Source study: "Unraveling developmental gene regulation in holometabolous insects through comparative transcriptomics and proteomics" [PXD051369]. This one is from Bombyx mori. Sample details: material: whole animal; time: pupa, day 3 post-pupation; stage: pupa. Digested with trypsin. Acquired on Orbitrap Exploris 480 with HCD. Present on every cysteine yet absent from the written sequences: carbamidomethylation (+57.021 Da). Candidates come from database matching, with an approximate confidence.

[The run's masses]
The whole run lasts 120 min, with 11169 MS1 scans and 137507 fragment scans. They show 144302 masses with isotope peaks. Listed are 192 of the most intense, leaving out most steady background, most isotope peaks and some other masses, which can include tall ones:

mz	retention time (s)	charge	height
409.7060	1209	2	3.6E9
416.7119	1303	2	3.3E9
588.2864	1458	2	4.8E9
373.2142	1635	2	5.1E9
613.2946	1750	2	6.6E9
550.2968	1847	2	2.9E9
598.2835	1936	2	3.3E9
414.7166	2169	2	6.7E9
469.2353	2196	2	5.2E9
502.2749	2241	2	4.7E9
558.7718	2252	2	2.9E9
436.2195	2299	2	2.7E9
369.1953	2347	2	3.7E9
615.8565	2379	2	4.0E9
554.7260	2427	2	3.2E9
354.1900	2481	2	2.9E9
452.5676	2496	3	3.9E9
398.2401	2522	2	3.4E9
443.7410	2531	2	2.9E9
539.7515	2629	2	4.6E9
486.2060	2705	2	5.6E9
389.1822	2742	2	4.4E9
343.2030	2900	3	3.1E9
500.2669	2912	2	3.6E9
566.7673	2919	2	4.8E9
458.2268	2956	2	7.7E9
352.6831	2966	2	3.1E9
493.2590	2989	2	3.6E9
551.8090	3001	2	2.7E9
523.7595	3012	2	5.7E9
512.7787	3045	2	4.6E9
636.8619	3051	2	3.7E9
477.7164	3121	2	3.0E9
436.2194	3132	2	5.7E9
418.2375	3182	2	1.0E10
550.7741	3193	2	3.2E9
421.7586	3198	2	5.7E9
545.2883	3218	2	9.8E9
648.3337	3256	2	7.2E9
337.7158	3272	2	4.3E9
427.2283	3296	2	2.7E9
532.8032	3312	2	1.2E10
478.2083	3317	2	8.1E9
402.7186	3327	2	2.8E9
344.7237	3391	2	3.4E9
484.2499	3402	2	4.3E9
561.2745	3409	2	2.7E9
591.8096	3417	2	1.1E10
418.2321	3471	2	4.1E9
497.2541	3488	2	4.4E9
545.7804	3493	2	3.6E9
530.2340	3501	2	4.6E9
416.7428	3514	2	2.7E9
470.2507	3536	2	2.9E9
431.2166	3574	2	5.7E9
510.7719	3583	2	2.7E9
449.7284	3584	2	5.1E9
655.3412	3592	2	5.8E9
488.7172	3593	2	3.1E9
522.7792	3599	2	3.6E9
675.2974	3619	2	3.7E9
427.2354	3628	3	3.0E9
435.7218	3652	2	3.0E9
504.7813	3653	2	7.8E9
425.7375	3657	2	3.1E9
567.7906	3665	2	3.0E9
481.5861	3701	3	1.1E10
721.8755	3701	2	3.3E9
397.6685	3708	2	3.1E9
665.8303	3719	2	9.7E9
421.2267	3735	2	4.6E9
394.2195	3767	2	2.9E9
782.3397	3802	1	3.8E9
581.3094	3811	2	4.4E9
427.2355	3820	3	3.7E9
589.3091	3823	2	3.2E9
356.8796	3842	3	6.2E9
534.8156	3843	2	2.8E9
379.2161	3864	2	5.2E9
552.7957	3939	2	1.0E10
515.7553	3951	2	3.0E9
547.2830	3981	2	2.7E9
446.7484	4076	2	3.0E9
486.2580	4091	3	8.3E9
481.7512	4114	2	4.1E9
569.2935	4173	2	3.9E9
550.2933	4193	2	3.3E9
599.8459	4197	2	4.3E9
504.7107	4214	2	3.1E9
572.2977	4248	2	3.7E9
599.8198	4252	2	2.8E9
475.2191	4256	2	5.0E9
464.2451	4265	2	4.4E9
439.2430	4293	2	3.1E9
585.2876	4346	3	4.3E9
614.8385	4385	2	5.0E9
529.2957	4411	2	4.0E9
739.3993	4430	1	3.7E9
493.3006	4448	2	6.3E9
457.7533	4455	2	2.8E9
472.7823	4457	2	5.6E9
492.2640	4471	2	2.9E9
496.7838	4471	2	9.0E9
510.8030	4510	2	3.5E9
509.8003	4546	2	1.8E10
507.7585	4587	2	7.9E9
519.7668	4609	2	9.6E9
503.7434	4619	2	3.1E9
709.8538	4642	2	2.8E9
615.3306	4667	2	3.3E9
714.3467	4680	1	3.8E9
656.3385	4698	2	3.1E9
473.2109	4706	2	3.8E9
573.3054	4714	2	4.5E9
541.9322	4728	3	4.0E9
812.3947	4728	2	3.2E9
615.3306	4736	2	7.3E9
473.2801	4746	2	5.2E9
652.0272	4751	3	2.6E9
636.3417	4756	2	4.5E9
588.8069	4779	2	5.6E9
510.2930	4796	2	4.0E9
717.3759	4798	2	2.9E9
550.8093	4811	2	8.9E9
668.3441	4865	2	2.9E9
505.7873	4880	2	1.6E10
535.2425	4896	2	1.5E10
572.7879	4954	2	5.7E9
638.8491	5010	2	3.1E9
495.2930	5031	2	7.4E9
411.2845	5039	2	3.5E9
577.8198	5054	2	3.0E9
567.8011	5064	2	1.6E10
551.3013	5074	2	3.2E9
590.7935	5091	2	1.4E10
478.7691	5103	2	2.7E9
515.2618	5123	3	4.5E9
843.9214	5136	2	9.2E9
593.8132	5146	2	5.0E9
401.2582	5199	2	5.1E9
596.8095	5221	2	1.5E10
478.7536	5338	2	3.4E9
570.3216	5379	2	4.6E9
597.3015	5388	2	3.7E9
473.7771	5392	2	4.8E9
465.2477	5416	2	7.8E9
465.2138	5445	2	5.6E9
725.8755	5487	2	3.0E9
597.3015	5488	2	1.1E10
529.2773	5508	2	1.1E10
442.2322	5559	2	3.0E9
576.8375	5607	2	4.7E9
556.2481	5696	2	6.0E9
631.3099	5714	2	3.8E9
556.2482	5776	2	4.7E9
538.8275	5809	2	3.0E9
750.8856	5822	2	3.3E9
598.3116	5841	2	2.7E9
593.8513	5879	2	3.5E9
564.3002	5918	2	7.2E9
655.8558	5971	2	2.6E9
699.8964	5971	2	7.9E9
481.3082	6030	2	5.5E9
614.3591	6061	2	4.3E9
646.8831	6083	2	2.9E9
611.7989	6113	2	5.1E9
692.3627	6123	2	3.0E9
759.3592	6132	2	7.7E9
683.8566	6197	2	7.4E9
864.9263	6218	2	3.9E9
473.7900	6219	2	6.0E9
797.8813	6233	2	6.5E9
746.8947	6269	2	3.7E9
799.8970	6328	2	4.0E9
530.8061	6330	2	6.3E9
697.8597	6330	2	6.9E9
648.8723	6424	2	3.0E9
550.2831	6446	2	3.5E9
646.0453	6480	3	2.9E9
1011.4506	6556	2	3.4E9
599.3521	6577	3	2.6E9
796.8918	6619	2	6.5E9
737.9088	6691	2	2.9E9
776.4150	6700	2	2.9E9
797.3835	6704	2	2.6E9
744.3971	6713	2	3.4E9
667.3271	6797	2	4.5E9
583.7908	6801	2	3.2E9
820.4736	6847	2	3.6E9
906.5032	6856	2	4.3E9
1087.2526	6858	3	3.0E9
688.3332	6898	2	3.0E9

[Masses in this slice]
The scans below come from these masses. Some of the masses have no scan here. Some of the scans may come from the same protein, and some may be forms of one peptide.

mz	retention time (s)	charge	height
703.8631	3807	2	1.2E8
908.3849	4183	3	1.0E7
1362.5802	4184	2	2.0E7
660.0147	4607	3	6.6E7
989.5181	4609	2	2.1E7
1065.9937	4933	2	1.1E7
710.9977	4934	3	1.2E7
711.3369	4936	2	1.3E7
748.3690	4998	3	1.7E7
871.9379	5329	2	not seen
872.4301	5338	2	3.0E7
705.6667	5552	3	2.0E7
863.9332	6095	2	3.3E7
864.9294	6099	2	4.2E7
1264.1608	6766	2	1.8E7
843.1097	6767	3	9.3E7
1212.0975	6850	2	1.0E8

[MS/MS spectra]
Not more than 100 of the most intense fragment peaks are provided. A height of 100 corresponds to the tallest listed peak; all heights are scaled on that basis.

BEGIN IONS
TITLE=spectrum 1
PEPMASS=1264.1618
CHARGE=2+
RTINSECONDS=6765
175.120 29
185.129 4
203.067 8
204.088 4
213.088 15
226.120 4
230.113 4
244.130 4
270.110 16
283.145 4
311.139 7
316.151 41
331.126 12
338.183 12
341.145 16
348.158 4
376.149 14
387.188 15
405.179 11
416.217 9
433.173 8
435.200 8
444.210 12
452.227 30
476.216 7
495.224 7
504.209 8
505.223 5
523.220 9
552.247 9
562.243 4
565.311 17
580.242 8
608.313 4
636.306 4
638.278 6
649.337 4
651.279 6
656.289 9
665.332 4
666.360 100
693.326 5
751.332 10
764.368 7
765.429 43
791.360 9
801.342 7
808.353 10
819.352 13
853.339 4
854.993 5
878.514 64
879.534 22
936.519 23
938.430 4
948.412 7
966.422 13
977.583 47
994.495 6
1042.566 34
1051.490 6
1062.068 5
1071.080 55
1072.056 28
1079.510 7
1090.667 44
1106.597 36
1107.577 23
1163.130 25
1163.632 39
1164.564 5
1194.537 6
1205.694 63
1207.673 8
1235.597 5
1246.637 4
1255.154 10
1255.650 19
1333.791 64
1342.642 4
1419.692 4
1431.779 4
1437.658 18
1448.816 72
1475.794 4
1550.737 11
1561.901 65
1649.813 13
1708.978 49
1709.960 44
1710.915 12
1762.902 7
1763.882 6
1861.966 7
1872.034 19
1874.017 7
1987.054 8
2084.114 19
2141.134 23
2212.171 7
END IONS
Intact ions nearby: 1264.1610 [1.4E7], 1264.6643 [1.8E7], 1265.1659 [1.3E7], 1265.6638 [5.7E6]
Fragment annotation:
175.120	y1+
338.183	y2+
452.227	y3+
565.311	y4+
666.360	y5+
765.429	y6+
878.514	y7+
977.583	y8+
1090.667	y9+
1205.694	y10+
1333.791	y11+
1448.816	y12+
1561.901	y13+
1708.978	y14+
854.993	y14++
1872.034	y15+
936.519	y15++
1987.054	y16+
2084.114	y17+
1042.566	y17++
2141.134	y18+
1071.080	y18++
2212.171	y19+
1106.597	y19++
1163.130	y20++
203.067	b2+
316.151	b3+
387.188	b4+
444.210	b5+
656.289	b7+
819.352	b8+
966.422	b9+
1079.510	b10+
1194.537	b11+
1437.658	b13+
1550.737	b14+
1649.813	b15+
1762.902	b16+
1861.966	b17+
435.200	y3-NH3+
649.337	y5-NH3+
1431.779	y12-NH3+
1062.068	y18-H2O++
638.278	b7-H2O+
801.342	b8-H2O+
948.412	b9-H2O+
416.217	a5+
791.360	a8+
938.430	a9+
1255.154	p-H2O++
1255.650	p-NH3++
185.129	internal IA
213.088	internal PD
226.120	internal AGP
244.130	internal DK
270.110	internal GPD
283.145	internal YF-CO
311.139	internal YF
341.145	internal AGPD
376.149	internal PDY
433.173	internal GPDY
523.220	internal PDYF
636.306	internal PDYFL
751.332	internal PDYFLD
1163.632	y20++ isotope
Suggested sequence: SDIAGPDYFLDKDIVLVTINYR
Probability: 0.99
Competing matches: none

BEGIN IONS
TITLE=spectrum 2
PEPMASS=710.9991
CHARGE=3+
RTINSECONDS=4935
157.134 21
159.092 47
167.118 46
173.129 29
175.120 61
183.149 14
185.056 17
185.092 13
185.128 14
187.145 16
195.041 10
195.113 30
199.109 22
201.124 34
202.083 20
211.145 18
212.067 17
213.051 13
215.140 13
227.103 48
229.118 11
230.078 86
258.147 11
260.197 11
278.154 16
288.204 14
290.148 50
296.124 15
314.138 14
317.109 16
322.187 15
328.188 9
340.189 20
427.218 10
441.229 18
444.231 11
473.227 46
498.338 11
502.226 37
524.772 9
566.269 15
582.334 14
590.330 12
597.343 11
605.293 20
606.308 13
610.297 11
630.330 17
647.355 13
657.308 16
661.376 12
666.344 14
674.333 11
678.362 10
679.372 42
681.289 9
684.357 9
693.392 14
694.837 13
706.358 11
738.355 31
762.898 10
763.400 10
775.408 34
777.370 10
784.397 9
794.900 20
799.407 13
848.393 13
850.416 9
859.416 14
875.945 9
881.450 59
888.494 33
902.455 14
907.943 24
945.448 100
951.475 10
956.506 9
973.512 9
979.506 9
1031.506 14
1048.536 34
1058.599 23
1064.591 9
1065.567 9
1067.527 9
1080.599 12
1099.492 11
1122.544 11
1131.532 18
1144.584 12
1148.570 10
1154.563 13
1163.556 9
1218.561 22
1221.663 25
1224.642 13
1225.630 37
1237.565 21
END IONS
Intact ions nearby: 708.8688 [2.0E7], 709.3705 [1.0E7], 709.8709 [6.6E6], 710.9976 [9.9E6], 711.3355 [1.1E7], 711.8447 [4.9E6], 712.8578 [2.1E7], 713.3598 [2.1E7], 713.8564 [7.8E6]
Fragment annotation:
175.120	y1+
290.148	y2+
502.226	y4+
630.330	y5+
848.393	y7+
945.448	y8+
473.227	y8++
1131.532	y9+
566.269	y9++
1218.561	y10+
694.837	y12++
738.355	y13++
794.900	y14++
859.416	y15++
907.943	y16++
230.078	b2+
317.109	b3+
784.397	y7-CH4SO+
881.450	y8-CH4SO+
441.229	y8-CH4SO++
1067.527	y9-CH4SO+
1154.563	y10-CH4SO+
706.358	y13-CH4SO++
762.898	y14-CH4SO++
850.416	y15-H2O++
875.945	y16-CH4SO++
212.067	b2-H2O+
213.051	b2-NH3+
202.083	a2+
258.147	internal LSG
296.124	internal SPE-H2O
314.138	internal SPE
340.189	internal PEL
427.218	internal SPEL
444.231	internal PAM[Oxidation]K
159.092	immonium W
763.400	y14-CH4SO++ isotope
Suggested sequence: DNSPELSGLSWPAM[Oxidation]KPDDR
Probability: 0.99
Competing matches: none
Likely also present: TVYGLLNASSAAVR, charge 2, m/z 711.39; its peaks: b2+ 201.124, y6+ 590.330, y8+ 775.408, y9+ 888.494, y11+ 1058.599, y12+ 1221.663

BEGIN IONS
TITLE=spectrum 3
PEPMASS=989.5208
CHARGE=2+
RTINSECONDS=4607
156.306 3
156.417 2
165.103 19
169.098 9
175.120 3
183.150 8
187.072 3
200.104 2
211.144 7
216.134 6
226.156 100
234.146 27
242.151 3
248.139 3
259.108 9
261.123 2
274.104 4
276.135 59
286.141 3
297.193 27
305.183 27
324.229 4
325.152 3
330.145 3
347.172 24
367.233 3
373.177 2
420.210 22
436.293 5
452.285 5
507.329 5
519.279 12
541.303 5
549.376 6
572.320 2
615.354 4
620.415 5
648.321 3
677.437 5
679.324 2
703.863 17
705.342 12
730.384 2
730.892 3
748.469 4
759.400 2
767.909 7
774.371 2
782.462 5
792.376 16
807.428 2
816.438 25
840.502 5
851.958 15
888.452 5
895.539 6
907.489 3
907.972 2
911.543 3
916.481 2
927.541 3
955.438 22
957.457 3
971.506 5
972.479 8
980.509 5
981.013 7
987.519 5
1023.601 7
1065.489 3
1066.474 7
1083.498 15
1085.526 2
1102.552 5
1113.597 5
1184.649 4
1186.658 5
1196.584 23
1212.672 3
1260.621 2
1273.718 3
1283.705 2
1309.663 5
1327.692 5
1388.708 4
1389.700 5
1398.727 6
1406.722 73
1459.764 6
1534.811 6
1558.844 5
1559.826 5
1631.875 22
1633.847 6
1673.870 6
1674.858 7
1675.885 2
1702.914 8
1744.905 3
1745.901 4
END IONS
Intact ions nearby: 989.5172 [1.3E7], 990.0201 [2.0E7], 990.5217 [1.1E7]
Fragment annotation:
234.146	y2+
305.183	y3+
420.210	y4+
519.279	y5+
648.321	y6+
705.342	y7+
792.376	y8+
955.438	y9+
1083.498	y10+
1196.584	y11+
1309.663	y12+
1406.722	y13+
703.863	y13++
1534.811	y14+
767.909	y14++
1631.875	y15+
816.438	y15++
1702.914	y16+
851.958	y16++
276.135	b2+
347.172	b3+
572.320	b5+
782.462	b7+
895.539	b8+
1023.601	b9+
1186.658	b10+
1459.764	b13+
730.384	b13++
1558.844	b14+
1673.870	b15+
1744.905	b16+
216.134	y2-H2O+
774.371	y8-H2O+
1065.489	y10-H2O+
1066.474	y10-NH3+
1388.708	y13-H2O+
1389.700	y13-NH3+
759.400	y14-NH3++
807.428	y15-H2O++
259.108	b2-NH3+
330.145	b3-NH3+
248.139	a2+
980.509	p-H2O++
981.013	p-NH3++
169.098	internal AP
183.150	internal PI-CO
187.072	internal GE
200.104	internal QA
211.144	internal PI
226.156	internal PK
242.151	internal LQ
274.104	internal SGE
286.141	internal GEV
297.193	internal APK
324.229	internal PIL
436.293	internal PKPI
452.285	internal PILQ
549.376	internal PKPIL
615.354	internal PILQY
677.437	internal PKPILQ
730.892	b13++ isotope
1745.901	b16+ isotope
Suggested sequence: FQAPKPILQYSGEVDASK
Probability: 0.99
Competing matches: none

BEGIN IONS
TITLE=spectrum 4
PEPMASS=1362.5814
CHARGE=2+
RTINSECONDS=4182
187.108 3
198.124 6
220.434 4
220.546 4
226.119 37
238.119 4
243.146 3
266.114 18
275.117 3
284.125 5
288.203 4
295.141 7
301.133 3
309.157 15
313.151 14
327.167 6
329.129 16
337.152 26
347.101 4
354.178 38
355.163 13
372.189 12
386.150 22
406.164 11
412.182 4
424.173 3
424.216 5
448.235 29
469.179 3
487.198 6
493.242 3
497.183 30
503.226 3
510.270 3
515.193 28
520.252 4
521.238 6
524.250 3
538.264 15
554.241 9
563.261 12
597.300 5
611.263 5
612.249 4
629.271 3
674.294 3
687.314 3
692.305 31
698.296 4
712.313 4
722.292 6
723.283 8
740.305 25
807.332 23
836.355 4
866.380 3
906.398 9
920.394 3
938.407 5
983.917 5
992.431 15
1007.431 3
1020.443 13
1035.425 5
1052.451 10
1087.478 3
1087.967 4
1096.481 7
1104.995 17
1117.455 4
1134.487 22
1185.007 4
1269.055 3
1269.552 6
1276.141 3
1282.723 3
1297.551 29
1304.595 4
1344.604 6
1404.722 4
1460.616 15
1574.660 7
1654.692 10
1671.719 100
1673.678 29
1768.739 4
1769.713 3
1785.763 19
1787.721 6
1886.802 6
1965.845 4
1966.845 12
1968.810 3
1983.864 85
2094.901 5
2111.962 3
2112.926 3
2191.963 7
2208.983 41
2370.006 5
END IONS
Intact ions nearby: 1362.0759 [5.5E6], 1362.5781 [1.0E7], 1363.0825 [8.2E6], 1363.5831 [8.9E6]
Fragment annotation:
288.203	y2+
448.235	y3+
563.261	y4+
692.305	y5+
807.332	y6+
906.398	y7+
1020.443	y8+
1134.487	y9+
1297.551	y10+
1460.616	y11+
1574.660	y12+
1671.719	y13+
836.355	y13++
1785.763	y14+
1886.802	y15+
1983.864	y16+
992.431	y16++
2208.983	y18+
1104.995	y18++
1185.007	y19++
1269.055	y21++
284.125	b3+
355.163	b4+
515.193	b5+
612.249	b6+
740.305	b7+
938.407	b9+
1052.451	b10+
674.294	y5-H2O+
1117.455	y9-NH3+
1654.692	y13-NH3+
1768.739	y14-NH3+
1965.845	y16-H2O+
1966.845	y16-NH3+
983.917	y16-NH3++
2094.901	y17-NH3+
1096.481	y18-NH3++
266.114	b3-H2O+
337.152	b4-H2O+
497.183	b5-H2O+
722.292	b7-H2O+
723.283	b7-NH3+
920.394	b9-H2O+
1035.425	b10-NH3+
327.167	a4+
487.198	a5+
712.313	a7+
198.124	internal PQ-CO
226.119	internal PQ
295.141	internal PTN-H2O
313.151	internal PTN
329.129	internal PAC
386.150	internal CPQ
524.250	internal PTNPN
538.264	internal PQPTN
554.241	internal PACPQ
687.314	internal PTNPNY
1269.552	y21++ isotope
Suggested sequence: EGPACPQPTNPNYYNNVDEDCLR picked at isotope +1
Probability: 0.99
Competing matches: none

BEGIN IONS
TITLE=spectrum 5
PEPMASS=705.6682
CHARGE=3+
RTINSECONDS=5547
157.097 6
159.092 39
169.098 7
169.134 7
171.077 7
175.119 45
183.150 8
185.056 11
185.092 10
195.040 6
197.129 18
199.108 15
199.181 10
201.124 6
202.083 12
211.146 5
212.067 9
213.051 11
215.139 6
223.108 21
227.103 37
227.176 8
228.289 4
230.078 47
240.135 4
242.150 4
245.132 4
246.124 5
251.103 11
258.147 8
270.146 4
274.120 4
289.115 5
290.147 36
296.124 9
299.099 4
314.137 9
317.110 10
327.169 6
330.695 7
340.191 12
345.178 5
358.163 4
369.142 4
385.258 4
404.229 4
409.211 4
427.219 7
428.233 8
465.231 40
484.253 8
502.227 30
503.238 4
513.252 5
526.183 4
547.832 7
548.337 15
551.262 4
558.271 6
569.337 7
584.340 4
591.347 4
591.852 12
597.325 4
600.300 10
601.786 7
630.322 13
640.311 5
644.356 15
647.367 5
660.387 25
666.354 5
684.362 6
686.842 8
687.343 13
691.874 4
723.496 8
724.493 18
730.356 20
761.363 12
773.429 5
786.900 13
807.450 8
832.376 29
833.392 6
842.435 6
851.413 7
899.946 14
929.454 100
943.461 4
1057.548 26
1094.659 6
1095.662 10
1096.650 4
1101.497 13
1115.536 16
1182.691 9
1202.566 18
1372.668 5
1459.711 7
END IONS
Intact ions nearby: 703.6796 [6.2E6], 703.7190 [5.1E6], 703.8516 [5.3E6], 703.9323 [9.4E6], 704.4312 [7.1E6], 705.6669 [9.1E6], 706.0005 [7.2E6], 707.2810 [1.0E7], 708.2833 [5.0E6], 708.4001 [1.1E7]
Compared with scan 2, this peptide measures about 15.99 Da lighter. The peaks in common include that scan's b2+, b3+, y1+, y2+, y4+ and y5+. Shifted by that mass, divided by the ion's charge: scan 2's y8+ to 929.454, y8++ to 465.231, y9+ to 1115.536, y9++ to 558.271, y10+ to 1202.566.
Fragment annotation:
175.119	y1+
290.147	y2+
502.227	y4+
630.322	y5+
761.363	y6+
929.454	y8+
465.231	y8++
1115.536	y9+
558.271	y9++
1202.566	y10+
601.786	y10++
1372.668	y12+
686.842	y12++
1459.711	y13+
730.356	y13++
786.900	y14++
851.413	y15++
899.946	y16++
600.300	y16+++
943.461	y17++
230.078	b2+
317.110	b3+
212.067	b2-H2O+
213.051	b2-NH3+
299.099	b3-H2O+
526.183	b5-NH3+
202.083	a2+
289.115	a3+
157.097	internal SP-CO
169.098	internal PA
185.092	internal SP
199.108	internal PE-CO
201.124	internal LS
227.103	internal PE
240.135	internal LSG-H2O
246.124	internal SW-CO
258.147	internal LSG
274.120	internal SW
296.124	internal SPE-H2O
314.137	internal SPE
345.178	internal SGLS
427.219	internal SPEL
428.233	internal PAMK
484.253	internal LSWP
597.325	internal PELSGL
640.311	internal PAMKPD
159.092	immonium W
687.343	y12++ isotope
Suggested sequence: DNSPELSGLSWPAMKPDDR
Probability: 0.99
Competing matches: none

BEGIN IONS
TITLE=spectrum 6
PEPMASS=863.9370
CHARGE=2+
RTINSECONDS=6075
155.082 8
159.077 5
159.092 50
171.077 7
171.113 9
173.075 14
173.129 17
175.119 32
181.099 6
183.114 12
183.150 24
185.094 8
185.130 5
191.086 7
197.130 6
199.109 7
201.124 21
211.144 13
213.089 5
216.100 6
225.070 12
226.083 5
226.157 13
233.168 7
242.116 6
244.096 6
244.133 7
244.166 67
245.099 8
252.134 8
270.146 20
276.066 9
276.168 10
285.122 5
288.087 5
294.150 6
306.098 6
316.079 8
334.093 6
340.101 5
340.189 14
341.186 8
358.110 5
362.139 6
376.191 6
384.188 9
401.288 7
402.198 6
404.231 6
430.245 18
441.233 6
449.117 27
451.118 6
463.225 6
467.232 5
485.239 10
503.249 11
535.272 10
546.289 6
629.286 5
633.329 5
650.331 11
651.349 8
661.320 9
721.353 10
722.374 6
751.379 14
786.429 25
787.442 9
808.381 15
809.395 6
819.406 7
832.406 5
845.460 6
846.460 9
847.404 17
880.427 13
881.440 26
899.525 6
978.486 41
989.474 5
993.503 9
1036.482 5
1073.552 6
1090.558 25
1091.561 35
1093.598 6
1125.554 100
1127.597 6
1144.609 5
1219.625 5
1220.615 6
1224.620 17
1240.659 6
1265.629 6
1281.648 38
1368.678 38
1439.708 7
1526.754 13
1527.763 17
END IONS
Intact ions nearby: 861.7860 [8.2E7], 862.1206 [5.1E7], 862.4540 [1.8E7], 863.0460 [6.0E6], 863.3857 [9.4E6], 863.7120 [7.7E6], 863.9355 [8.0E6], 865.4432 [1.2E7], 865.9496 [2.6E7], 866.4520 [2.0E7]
Fragment annotation:
175.119	y1+
276.168	y2+
404.231	y3+
535.272	y4+
721.353	y5+
808.381	y6+
978.486	y8+
1125.554	y9+
1224.620	y10+
1281.648	y11+
1368.678	y12+
1439.708	y13+
1526.754	y14+
201.124	b2+
503.249	b6+
847.404	y7-H2O+
183.114	b2-H2O+
270.146	b3-H2O+
341.186	b4-H2O+
485.239	b6-H2O+
173.129	a2+
216.100	internal ASG
159.092	immonium W
1527.763	y14+ isotope
Suggested sequence: VTSASGVFLGSWMQTR
Probability: 0.99
Competing matches: none

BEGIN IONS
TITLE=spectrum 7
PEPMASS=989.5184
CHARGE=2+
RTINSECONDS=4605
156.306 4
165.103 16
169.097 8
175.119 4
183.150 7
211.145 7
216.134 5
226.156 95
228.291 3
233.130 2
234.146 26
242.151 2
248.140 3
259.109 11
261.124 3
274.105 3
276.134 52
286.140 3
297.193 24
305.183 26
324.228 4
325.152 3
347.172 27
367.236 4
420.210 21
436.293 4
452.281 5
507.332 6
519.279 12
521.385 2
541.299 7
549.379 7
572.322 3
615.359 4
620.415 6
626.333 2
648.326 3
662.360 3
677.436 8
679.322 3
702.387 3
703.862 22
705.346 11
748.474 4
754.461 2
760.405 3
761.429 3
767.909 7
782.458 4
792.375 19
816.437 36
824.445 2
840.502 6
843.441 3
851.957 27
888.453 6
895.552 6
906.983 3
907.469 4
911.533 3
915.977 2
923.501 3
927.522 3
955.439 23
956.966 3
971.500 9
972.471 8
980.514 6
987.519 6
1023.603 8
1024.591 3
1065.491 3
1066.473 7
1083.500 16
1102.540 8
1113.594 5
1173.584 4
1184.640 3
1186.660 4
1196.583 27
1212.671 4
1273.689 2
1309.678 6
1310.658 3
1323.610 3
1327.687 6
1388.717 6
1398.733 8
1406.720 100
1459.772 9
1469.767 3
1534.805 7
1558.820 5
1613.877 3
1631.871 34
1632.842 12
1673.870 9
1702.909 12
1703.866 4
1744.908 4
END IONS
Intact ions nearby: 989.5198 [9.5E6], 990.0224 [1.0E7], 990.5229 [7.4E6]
Same precursor as scan 3 and at about the same time. Shared peaks include scan 3's y13+, y13++, y14+, y14++, y15+, y15++, y16+ and y16++.
Fragment annotation:
234.146	y2+
305.183	y3+
420.210	y4+
519.279	y5+
648.326	y6+
705.346	y7+
792.375	y8+
955.439	y9+
1083.500	y10+
1196.583	y11+
1309.678	y12+
1406.720	y13+
703.862	y13++
1534.805	y14+
767.909	y14++
1631.871	y15+
816.437	y15++
1702.909	y16+
851.957	y16++
915.977	y17++
276.134	b2+
347.172	b3+
572.322	b5+
782.458	b7+
895.552	b8+
1023.603	b9+
1186.660	b10+
1273.689	b11+
1459.772	b13+
1558.820	b14+
1673.870	b15+
1744.908	b16+
216.134	y2-H2O+
1065.491	y10-H2O+
1066.473	y10-NH3+
1388.717	y13-H2O+
1613.877	y15-H2O+
843.441	y16-NH3++
906.983	y17-H2O++
259.109	b2-NH3+
907.469	b17-H2O++
248.140	a2+
754.461	a7+
980.514	p-H2O++
169.097	internal AP
183.150	internal PI-CO
211.145	internal PI
226.156	internal PK
242.151	internal LQ
274.105	internal SGE
286.140	internal GEV
297.193	internal APK
324.228	internal PIL
436.293	internal PKPI
549.379	internal PKPIL
677.436	internal PKPILQ
702.387	internal PILQYS
Suggested sequence: FQAPKPILQYSGEVDASK
Probability: 0.99
Competing matches: none

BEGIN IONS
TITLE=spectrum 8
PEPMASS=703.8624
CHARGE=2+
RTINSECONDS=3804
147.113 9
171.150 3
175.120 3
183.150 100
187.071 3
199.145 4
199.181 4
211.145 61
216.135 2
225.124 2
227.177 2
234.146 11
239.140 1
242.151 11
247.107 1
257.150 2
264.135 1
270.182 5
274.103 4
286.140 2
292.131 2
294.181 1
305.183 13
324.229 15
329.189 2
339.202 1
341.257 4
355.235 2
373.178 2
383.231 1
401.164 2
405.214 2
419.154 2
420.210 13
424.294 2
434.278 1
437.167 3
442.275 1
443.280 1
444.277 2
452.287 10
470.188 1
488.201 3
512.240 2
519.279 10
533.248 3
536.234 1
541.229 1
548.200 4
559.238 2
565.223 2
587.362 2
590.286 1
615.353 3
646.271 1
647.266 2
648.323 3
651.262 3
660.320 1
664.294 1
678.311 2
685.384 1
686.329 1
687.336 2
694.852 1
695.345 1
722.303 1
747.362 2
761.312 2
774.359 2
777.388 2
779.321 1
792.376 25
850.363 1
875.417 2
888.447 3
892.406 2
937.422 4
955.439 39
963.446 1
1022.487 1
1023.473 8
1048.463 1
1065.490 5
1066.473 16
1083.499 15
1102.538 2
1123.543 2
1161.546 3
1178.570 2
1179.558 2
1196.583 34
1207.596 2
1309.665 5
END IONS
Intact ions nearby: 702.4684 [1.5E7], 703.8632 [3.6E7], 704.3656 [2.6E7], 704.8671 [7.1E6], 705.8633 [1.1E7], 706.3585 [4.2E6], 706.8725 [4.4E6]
Against scan 7, this peptide measures about 571.31 Da lighter. Recurring here: that scan's y4+, y5+, y6+, y8+, y9+, y10+, y11+ and y12+. Shifted by that mass: that scan's b7+ to 211.145 (b2+ here), b9+ to 452.287 (b4+ here), b10+ to 615.353 (b5+ here), b13+ to 888.447 (b8+ here), b15+ to 1102.538 (b10+ here).
Fragment annotation:
147.113	y1+
234.146	y2+
305.183	y3+
420.210	y4+
519.279	y5+
648.323	y6+
792.376	y8+
955.439	y9+
1083.499	y10+
1196.583	y11+
1309.665	y12+
211.145	b2+
324.229	b3+
452.287	b4+
615.353	b5+
888.447	b8+
1102.538	b10+
216.135	y2-H2O+
687.336	y7-H2O+
774.359	y8-H2O+
937.422	y9-H2O+
1065.490	y10-H2O+
1066.473	y10-NH3+
533.248	y10-H2O++
1178.570	y11-H2O+
1179.558	y11-NH3+
590.286	y11-NH3++
434.278	b4-H2O+
183.150	a2+
424.294	a4+
694.852	p-H2O++
695.345	p-NH3++
187.071	internal GE
199.181	internal IL-CO
227.177	internal IL
242.151	internal LQ
264.135	internal QY-CO
274.103	internal SGE
286.140	internal GEV
292.131	internal QY
355.235	internal ILQ
405.214	internal LQY
437.167	internal YSGE
Suggested sequence: PILQYSGEVDASK
Probability: 0.99
Competing matches: none

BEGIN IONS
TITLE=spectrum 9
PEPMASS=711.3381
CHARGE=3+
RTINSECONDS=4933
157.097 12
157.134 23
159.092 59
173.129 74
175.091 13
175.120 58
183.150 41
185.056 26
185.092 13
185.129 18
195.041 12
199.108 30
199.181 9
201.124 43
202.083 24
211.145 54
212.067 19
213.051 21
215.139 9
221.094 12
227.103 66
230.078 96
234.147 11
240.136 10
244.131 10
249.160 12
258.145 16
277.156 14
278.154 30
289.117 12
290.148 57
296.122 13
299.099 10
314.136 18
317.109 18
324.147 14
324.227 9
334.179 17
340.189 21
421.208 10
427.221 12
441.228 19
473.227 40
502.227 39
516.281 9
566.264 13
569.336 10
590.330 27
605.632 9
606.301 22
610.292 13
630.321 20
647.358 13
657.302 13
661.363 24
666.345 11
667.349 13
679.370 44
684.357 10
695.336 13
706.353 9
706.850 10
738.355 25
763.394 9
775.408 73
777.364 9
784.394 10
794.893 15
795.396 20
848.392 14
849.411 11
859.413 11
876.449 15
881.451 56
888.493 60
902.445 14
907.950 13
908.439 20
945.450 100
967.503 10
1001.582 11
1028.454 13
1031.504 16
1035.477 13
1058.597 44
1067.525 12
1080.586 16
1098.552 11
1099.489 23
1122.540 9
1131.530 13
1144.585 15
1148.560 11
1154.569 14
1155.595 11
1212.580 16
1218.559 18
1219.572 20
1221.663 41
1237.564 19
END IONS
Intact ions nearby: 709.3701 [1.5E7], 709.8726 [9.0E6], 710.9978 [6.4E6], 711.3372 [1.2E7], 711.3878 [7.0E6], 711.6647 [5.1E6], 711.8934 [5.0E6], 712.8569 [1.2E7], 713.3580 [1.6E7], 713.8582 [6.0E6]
Fragment annotation:
175.120	y1+
290.148	y2+
502.227	y4+
630.321	y5+
777.364	y6+
848.392	y7+
945.450	y8+
473.227	y8++
1131.530	y9+
566.264	y9++
1218.559	y10+
738.355	y13++
794.893	y14++
859.413	y15++
907.950	y16++
605.632	y16+++
230.078	b2+
317.109	b3+
784.394	y7-CH4SO+
881.451	y8-CH4SO+
441.228	y8-CH4SO++
1067.525	y9-CH4SO+
1154.569	y10-CH4SO+
706.353	y13-CH4SO++
212.067	b2-H2O+
213.051	b2-NH3+
299.099	b3-H2O+
202.083	a2+
289.117	a3+
240.136	internal LSG-H2O
258.145	internal LSG
296.122	internal SPE-H2O
314.136	internal SPE
340.189	internal PEL
427.221	internal SPEL
159.092	immonium W
706.850	y13-CH4SO++ isotope
795.396	y14++ isotope
1219.572	y10+ isotope
Suggested sequence: DNSPELSGLSWPAM[Oxidation]KPDDR picked at isotope +1
Probability: 0.90
Competing matches: none

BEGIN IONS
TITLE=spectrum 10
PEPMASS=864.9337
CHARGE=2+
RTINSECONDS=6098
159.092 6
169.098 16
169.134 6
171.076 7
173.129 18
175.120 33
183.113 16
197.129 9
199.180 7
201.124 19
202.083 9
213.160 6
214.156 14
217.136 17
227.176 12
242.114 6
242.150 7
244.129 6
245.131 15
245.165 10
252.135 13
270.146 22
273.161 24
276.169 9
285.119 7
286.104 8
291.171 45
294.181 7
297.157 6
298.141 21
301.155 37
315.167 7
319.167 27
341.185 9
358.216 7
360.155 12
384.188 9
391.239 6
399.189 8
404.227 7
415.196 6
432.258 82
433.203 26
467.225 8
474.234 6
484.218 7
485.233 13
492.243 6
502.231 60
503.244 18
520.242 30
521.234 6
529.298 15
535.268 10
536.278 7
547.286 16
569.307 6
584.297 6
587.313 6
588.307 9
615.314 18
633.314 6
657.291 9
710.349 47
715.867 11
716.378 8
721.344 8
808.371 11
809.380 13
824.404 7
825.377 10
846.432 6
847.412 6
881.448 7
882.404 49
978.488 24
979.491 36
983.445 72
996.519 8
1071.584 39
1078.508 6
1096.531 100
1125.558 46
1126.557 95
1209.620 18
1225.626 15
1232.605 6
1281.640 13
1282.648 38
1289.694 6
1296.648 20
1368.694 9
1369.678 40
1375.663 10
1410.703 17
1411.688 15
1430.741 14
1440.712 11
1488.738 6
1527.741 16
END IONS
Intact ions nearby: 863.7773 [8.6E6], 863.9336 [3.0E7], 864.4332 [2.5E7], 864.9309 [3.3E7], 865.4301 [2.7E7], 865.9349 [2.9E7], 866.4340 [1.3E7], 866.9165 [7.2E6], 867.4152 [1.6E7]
Fragment annotation:
175.120	y1+
276.169	y2+
404.227	y3+
535.268	y4+
721.344	y5+
808.371	y6+
978.488	y8+
1125.558	y9+
1281.640	y11+
1368.694	y12+
201.124	b2+
503.244	b6+
183.113	b2-H2O+
270.146	b3-H2O+
341.185	b4-H2O+
485.233	b6-H2O+
584.297	b7-H2O+
173.129	a2+
159.092	immonium W
809.380	y6+ isotope
979.491	y8+ isotope
1126.557	y9+ isotope
1282.648	y11+ isotope
Suggested sequence: VTSASGVFLGSWMQTR picked at isotope +2
Probability: 0.99
Competing matches: none

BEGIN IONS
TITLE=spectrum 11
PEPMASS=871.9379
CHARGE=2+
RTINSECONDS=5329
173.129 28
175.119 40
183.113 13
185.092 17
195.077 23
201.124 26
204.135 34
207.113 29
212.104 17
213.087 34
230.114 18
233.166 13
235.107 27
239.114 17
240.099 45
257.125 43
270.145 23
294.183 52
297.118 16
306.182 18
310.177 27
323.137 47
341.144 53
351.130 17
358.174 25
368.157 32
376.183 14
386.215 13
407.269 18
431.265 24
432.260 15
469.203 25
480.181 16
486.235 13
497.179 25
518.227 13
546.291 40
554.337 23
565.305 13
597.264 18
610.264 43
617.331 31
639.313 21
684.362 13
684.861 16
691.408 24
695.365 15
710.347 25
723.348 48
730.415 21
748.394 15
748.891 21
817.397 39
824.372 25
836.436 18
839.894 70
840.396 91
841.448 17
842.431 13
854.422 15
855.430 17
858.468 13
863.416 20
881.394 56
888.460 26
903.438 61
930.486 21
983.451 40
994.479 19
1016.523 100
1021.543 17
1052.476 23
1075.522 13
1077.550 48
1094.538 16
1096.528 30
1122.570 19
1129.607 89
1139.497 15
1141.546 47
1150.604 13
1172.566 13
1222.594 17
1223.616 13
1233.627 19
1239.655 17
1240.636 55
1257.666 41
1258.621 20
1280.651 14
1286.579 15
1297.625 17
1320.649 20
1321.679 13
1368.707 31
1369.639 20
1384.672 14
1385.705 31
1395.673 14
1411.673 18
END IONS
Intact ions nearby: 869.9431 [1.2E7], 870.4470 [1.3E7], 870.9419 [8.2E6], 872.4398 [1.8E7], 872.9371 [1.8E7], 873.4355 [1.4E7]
Against scan 6, this peptide measures about 16.00 Da heavier. The peaks in common include that scan's b2+ and y1+. Shifted by that mass: scan 6's y6+ to 824.372, y8+ to 994.479, y9+ to 1141.546, y12+ to 1384.672.
Fragment annotation:
175.119	y1+
824.372	y6+
881.394	y7+
994.479	y8+
1141.546	y9+
1384.672	y12+
201.124	b2+
386.215	y3-H2O+
817.397	y7-CH4SO+
930.486	y8-CH4SO+
1077.550	y9-CH4SO+
183.113	b2-H2O+
270.145	b3-H2O+
173.129	a2+
863.416	p-NH3++
Suggested sequence: VTSASGVFLGSWM[Oxidation]QTR
Probability: 0.90
Competing matches: none

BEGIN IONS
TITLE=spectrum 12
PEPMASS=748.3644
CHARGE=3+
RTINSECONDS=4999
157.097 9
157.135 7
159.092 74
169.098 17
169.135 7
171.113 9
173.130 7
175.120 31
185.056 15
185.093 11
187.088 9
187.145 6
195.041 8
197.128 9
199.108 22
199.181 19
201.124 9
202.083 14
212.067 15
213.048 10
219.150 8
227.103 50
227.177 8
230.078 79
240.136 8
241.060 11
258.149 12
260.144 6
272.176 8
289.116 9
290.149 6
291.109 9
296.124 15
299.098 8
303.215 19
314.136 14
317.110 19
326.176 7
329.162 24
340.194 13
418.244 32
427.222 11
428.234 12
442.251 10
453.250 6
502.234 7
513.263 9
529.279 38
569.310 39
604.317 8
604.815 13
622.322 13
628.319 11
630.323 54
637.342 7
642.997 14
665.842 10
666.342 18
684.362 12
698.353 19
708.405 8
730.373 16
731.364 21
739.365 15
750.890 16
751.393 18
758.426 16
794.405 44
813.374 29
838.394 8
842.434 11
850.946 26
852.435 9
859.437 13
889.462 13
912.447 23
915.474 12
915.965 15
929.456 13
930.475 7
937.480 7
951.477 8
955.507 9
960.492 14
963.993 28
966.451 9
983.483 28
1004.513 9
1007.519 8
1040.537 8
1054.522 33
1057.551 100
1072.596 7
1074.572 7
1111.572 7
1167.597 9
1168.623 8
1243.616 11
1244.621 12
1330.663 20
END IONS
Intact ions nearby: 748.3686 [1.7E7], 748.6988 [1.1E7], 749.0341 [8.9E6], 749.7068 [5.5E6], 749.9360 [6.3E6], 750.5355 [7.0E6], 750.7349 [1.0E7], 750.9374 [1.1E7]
Relative to scan 5, the neutral mass is about 128.09 Da heavier. Recurring here: scan 5's b2+ and b3+. Moved by the same mass: scan 5's y1+ to 303.215 (y2+ here), y2+ to 418.244 (y3+ here), y4+ to 630.323 (y5+ here), y5+ to 758.426 (y6+ here), y6+ to 889.462 (y7+ here).
Fragment annotation:
303.215	y2+
418.244	y3+
630.323	y5+
758.426	y6+
889.462	y7+
960.492	y8+
1057.551	y9+
529.279	y9++
1243.616	y10+
622.322	y10++
1330.663	y11+
665.842	y11++
750.890	y13++
794.405	y14++
850.946	y15++
915.474	y16++
963.993	y17++
642.997	y17+++
1007.519	y18++
230.078	b2+
317.110	b3+
842.434	y15-NH3++
212.067	b2-H2O+
299.098	b3-H2O+
202.083	a2+
289.116	a3+
157.097	internal SP-CO
169.098	internal PA
171.113	internal GL
173.130	internal LS-CO
185.093	internal SP
199.108	internal PE-CO
201.124	internal LS
227.103	internal PE
260.144	internal MK
296.124	internal SPE-H2O
314.136	internal SPE
427.222	internal SPEL
428.234	internal PAMK
159.092	immonium W
751.393	y13++ isotope
1244.621	y10+ isotope
Suggested sequence: DNSPELSGLSWPAMKPDDRK
Probability: 0.99
Competing matches: none

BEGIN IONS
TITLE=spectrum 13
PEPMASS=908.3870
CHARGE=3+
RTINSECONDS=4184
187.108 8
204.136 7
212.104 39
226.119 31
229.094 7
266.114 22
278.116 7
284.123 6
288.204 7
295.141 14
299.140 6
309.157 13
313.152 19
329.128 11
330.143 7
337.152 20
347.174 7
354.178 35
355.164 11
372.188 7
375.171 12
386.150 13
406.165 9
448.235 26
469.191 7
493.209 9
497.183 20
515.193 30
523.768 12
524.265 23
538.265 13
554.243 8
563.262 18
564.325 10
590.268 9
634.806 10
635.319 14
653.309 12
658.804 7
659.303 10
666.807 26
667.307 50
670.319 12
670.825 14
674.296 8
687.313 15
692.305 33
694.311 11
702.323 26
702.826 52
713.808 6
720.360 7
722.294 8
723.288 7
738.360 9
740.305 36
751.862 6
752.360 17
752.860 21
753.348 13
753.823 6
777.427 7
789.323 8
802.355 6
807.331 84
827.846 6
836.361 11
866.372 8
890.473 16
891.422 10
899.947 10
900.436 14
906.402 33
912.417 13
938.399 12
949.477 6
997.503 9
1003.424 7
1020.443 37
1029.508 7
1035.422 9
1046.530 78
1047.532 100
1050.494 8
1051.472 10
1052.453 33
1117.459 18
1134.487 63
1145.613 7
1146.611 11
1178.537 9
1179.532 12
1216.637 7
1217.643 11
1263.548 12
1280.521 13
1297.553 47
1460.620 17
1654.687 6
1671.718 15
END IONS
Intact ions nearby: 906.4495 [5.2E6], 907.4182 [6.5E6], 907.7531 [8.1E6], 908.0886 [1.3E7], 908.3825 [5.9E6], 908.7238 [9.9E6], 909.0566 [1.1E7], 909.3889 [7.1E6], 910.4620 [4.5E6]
Fragment annotation:
288.204	y2+
448.235	y3+
563.262	y4+
692.305	y5+
807.331	y6+
906.402	y7+
1020.443	y8+
1134.487	y9+
1297.553	y10+
1460.620	y11+
1671.718	y13+
836.361	y13++
284.123	b3+
355.164	b4+
515.193	b5+
740.305	b7+
938.399	b9+
1052.453	b10+
1263.548	b12+
674.296	y5-H2O+
789.323	y6-H2O+
1003.424	y8-NH3+
1117.459	y9-NH3+
1280.521	y10-NH3+
1654.687	y13-NH3+
827.846	y13-NH3++
266.114	b3-H2O+
337.152	b4-H2O+
497.183	b5-H2O+
722.294	b7-H2O+
723.288	b7-NH3+
1035.422	b10-NH3+
226.119	internal GPA
295.141	internal PTN-H2O
313.152	internal PTN
329.128	internal PAC
375.171	internal PNY
386.150	internal CPQ
538.265	internal PQPTN
554.243	internal PACPQ
635.319	internal PQPTNP
687.313	internal PTNPNY
Suggested sequence: EGPACPQPTNPNYYNNVDEDCLR
Probability: 0.99
Competing matches: none

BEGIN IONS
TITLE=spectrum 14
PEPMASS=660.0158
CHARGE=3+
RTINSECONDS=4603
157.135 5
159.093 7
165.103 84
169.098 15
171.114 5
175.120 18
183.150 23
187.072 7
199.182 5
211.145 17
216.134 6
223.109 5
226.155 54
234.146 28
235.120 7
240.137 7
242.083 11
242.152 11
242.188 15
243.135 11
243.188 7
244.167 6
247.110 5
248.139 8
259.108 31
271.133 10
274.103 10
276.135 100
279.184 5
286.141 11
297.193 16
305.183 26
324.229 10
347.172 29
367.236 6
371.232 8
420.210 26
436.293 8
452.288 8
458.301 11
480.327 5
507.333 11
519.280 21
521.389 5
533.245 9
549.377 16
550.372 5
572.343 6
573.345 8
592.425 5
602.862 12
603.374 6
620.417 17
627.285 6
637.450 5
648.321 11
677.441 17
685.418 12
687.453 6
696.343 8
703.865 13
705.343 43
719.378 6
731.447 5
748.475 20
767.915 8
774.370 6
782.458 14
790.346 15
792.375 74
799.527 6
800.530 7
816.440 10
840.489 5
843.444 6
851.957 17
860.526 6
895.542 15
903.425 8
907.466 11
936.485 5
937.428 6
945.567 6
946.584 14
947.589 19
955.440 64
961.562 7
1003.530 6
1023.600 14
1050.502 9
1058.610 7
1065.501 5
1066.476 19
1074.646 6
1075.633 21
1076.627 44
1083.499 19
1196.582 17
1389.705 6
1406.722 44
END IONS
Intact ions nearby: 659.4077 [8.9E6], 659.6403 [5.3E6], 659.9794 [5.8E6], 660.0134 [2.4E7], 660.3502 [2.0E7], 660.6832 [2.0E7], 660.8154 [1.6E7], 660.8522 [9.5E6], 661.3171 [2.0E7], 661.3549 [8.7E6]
The same neutral mass as scan 3, at another charge and at about the same time. The peaks in common include that scan's y9+, y10+, y11+, y13+, y13++, y14++, y15++ and y16++.
Fragment annotation:
234.146	y2+
305.183	y3+
420.210	y4+
519.280	y5+
648.321	y6+
705.343	y7+
792.375	y8+
955.440	y9+
1083.499	y10+
1196.582	y11+
1406.722	y13+
703.865	y13++
767.915	y14++
816.440	y15++
851.957	y16++
276.135	b2+
347.172	b3+
782.458	b7+
895.542	b8+
1023.600	b9+
216.134	y2-H2O+
774.370	y8-H2O+
937.428	y9-H2O+
1066.476	y10-NH3+
533.245	y10-H2O++
1389.705	y13-NH3+
843.444	y16-NH3++
259.108	b2-NH3+
907.466	b17-H2O++
248.139	a2+
169.098	internal AP
183.150	internal PI-CO
187.072	internal GE
211.145	internal PI
226.155	internal PK
242.152	internal LQ
274.103	internal SGE
286.141	internal GEV
297.193	internal APK
324.229	internal PIL
436.293	internal PKPI
452.288	internal PILQ
549.377	internal PKPIL
677.441	internal PKPILQ
Suggested sequence: FQAPKPILQYSGEVDASK
Probability: 0.99
Competing matches: none

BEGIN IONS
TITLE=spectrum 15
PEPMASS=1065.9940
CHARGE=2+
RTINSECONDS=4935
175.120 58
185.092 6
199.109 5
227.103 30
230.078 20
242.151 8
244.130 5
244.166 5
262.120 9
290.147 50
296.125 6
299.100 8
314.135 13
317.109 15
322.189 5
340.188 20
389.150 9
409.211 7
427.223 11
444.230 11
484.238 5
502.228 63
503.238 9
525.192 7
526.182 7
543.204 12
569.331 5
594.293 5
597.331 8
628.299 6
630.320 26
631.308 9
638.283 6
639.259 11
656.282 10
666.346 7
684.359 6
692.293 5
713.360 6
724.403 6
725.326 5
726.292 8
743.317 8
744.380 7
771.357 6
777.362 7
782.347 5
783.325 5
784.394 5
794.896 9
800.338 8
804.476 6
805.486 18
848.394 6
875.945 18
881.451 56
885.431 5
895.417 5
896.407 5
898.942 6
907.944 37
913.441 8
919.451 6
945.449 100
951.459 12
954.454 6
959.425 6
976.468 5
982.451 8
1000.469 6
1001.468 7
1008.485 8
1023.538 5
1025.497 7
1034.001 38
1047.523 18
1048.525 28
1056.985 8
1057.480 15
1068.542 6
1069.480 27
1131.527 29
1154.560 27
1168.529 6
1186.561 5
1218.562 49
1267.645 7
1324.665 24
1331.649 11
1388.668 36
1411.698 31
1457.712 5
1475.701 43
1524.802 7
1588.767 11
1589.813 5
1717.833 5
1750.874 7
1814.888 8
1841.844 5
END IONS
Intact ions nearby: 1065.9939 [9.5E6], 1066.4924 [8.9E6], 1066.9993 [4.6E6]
The same neutral mass as scan 2, at another charge and at about the same time. The peaks in common include scan 2's y4+, y5+, y7+, y8+, y9+, y10+, y14++ and y16++.
Fragment annotation:
175.120	y1+
290.147	y2+
502.228	y4+
630.320	y5+
777.362	y6+
848.394	y7+
945.449	y8+
1131.527	y9+
1218.562	y10+
1331.649	y11+
1388.668	y12+
1475.701	y13+
1588.767	y14+
794.896	y14++
1717.833	y15+
1814.888	y16+
907.944	y16++
951.459	y17++
1008.485	y18++
230.078	b2+
317.109	b3+
543.204	b5+
656.282	b6+
743.317	b7+
800.338	b8+
913.441	b9+
1000.469	b10+
1841.844	b17+
713.360	y6-CH4SO+
784.394	y7-CH4SO+
881.451	y8-CH4SO+
1154.560	y10-CH4SO+
1267.645	y11-CH4SO+
1324.665	y12-CH4SO+
1411.698	y13-CH4SO+
1750.874	y16-CH4SO+
875.945	y16-CH4SO++
898.942	y16-H2O++
299.100	b3-H2O+
525.192	b5-H2O+
526.182	b5-NH3+
638.283	b6-H2O+
639.259	b6-NH3+
726.292	b7-NH3+
783.325	b8-NH3+
895.417	b9-H2O+
896.407	b9-NH3+
982.451	b10-H2O+
1168.529	b11-H2O+
628.299	a6+
885.431	a9+
1034.001	p-CH4SO++
1056.985	p-H2O++
1057.480	p-NH3++
185.092	internal SP
199.109	internal PE-CO
227.103	internal PE
296.125	internal SPE-H2O
314.135	internal SPE
340.188	internal PEL
427.223	internal SPEL
444.230	internal PAM[Oxidation]K
597.331	internal PELSGL
1001.468	b10+ isotope
Suggested sequence: DNSPELSGLSWPAM[Oxidation]KPDDR
Probability: 0.99
Competing matches: none

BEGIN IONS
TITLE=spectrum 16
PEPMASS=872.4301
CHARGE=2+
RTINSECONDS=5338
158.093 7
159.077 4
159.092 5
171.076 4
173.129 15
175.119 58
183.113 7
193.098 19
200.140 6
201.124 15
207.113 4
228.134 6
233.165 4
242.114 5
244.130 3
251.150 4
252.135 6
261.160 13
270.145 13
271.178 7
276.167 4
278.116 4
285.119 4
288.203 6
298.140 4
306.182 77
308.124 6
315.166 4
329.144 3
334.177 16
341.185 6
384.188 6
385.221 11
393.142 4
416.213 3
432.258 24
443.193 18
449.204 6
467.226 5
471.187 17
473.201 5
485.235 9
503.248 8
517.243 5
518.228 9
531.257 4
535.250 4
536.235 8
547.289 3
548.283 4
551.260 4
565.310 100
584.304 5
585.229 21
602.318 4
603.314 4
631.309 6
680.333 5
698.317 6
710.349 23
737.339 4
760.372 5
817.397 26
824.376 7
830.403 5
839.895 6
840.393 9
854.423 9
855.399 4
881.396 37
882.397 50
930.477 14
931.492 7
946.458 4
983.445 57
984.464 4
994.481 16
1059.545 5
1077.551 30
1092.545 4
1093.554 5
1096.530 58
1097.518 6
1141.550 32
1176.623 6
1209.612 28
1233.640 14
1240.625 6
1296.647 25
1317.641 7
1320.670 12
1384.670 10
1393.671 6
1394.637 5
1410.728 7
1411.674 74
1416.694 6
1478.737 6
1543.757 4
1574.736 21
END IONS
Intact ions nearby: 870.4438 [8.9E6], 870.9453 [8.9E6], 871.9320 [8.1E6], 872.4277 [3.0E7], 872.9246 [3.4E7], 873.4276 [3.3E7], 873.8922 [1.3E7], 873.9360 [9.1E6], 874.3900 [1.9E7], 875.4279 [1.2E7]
Fragment annotation:
175.119	y1+
276.167	y2+
551.260	y4+
737.339	y5+
824.376	y6+
881.396	y7+
994.481	y8+
1141.550	y9+
1240.625	y10+
1384.670	y12+
201.124	b2+
503.248	b6+
602.318	b7+
158.093	y1-NH3+
760.372	y6-CH4SO+
817.397	y7-CH4SO+
930.477	y8-CH4SO+
1077.551	y9-CH4SO+
1176.623	y10-CH4SO+
1233.640	y11-CH4SO+
1320.670	y12-CH4SO+
1478.737	y14-CH4SO+
183.113	b2-H2O+
270.145	b3-H2O+
341.185	b4-H2O+
485.235	b6-H2O+
584.304	b7-H2O+
173.129	a2+
244.130	internal SGV
315.166	internal ASGV
159.092	immonium W
882.397	y7+ isotope
Suggested sequence: VTSASGVFLGSWM[Oxidation]QTR picked at isotope +1
Probability: 0.98
Competing matches: none

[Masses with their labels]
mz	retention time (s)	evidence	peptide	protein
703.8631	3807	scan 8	PILQYSGEVDASK	Carboxylic ester hydrolase (B2ZDZ0)
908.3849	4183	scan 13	EGPACPQPTNPNYYNNVDEDCLR	Carboxylic ester hydrolase (B2ZDZ0)
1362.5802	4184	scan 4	EGPACPQPTNPNYYNNVDEDCLR picked at isotope +1	Carboxylic ester hydrolase (B2ZDZ0)
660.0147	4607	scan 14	FQAPKPILQYSGEVDASK	Carboxylic ester hydrolase (B2ZDZ0)
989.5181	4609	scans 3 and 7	FQAPKPILQYSGEVDASK	Carboxylic ester hydrolase (B2ZDZ0)
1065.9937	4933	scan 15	DNSPELSGLSWPAM[Oxidation]KPDDR	a variant or close relative of Carboxylic ester hydrolase (B2ZDZ0)
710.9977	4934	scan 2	DNSPELSGLSWPAM[Oxidation]KPDDR	a variant or close relative of Carboxylic ester hydrolase (B2ZDZ0)
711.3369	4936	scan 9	DNSPELSGLSWPAM[Oxidation]KPDDR picked at isotope +1	a variant or close relative of Carboxylic ester hydrolase (B2ZDZ0)
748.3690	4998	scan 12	DNSPELSGLSWPAMKPDDRK	a variant or close relative of Carboxylic ester hydrolase (B2ZDZ0)
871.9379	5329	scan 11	VTSASGVFLGSWM[Oxidation]QTR	Carboxylic ester hydrolase (B2ZDZ0)
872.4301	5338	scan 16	VTSASGVFLGSWM[Oxidation]QTR picked at isotope +1	Carboxylic ester hydrolase (B2ZDZ0)
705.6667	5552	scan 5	DNSPELSGLSWPAMKPDDR	a variant or close relative of Carboxylic ester hydrolase (B2ZDZ0)
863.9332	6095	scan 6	VTSASGVFLGSWMQTR	Carboxylic ester hydrolase (B2ZDZ0)
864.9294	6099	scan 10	VTSASGVFLGSWMQTR picked at isotope +2	Carboxylic ester hydrolase (B2ZDZ0)
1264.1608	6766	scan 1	SDIAGPDYFLDKDIVLVTINYR	Carboxylic ester hydrolase (B2ZDZ0)
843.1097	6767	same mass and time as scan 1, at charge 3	SDIAGPDYFLDKDIVLVTINYR	Carboxylic ester hydrolase (B2ZDZ0)
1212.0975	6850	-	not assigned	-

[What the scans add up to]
- Scans 1, 2, 3, 4, 5, 6, 7, 8, 9, 10, 11, 12, 13, 14, 15 and 16: 7 peptides of Carboxylic ester hydrolase (692374, B2ZDZ0) or of its close relatives.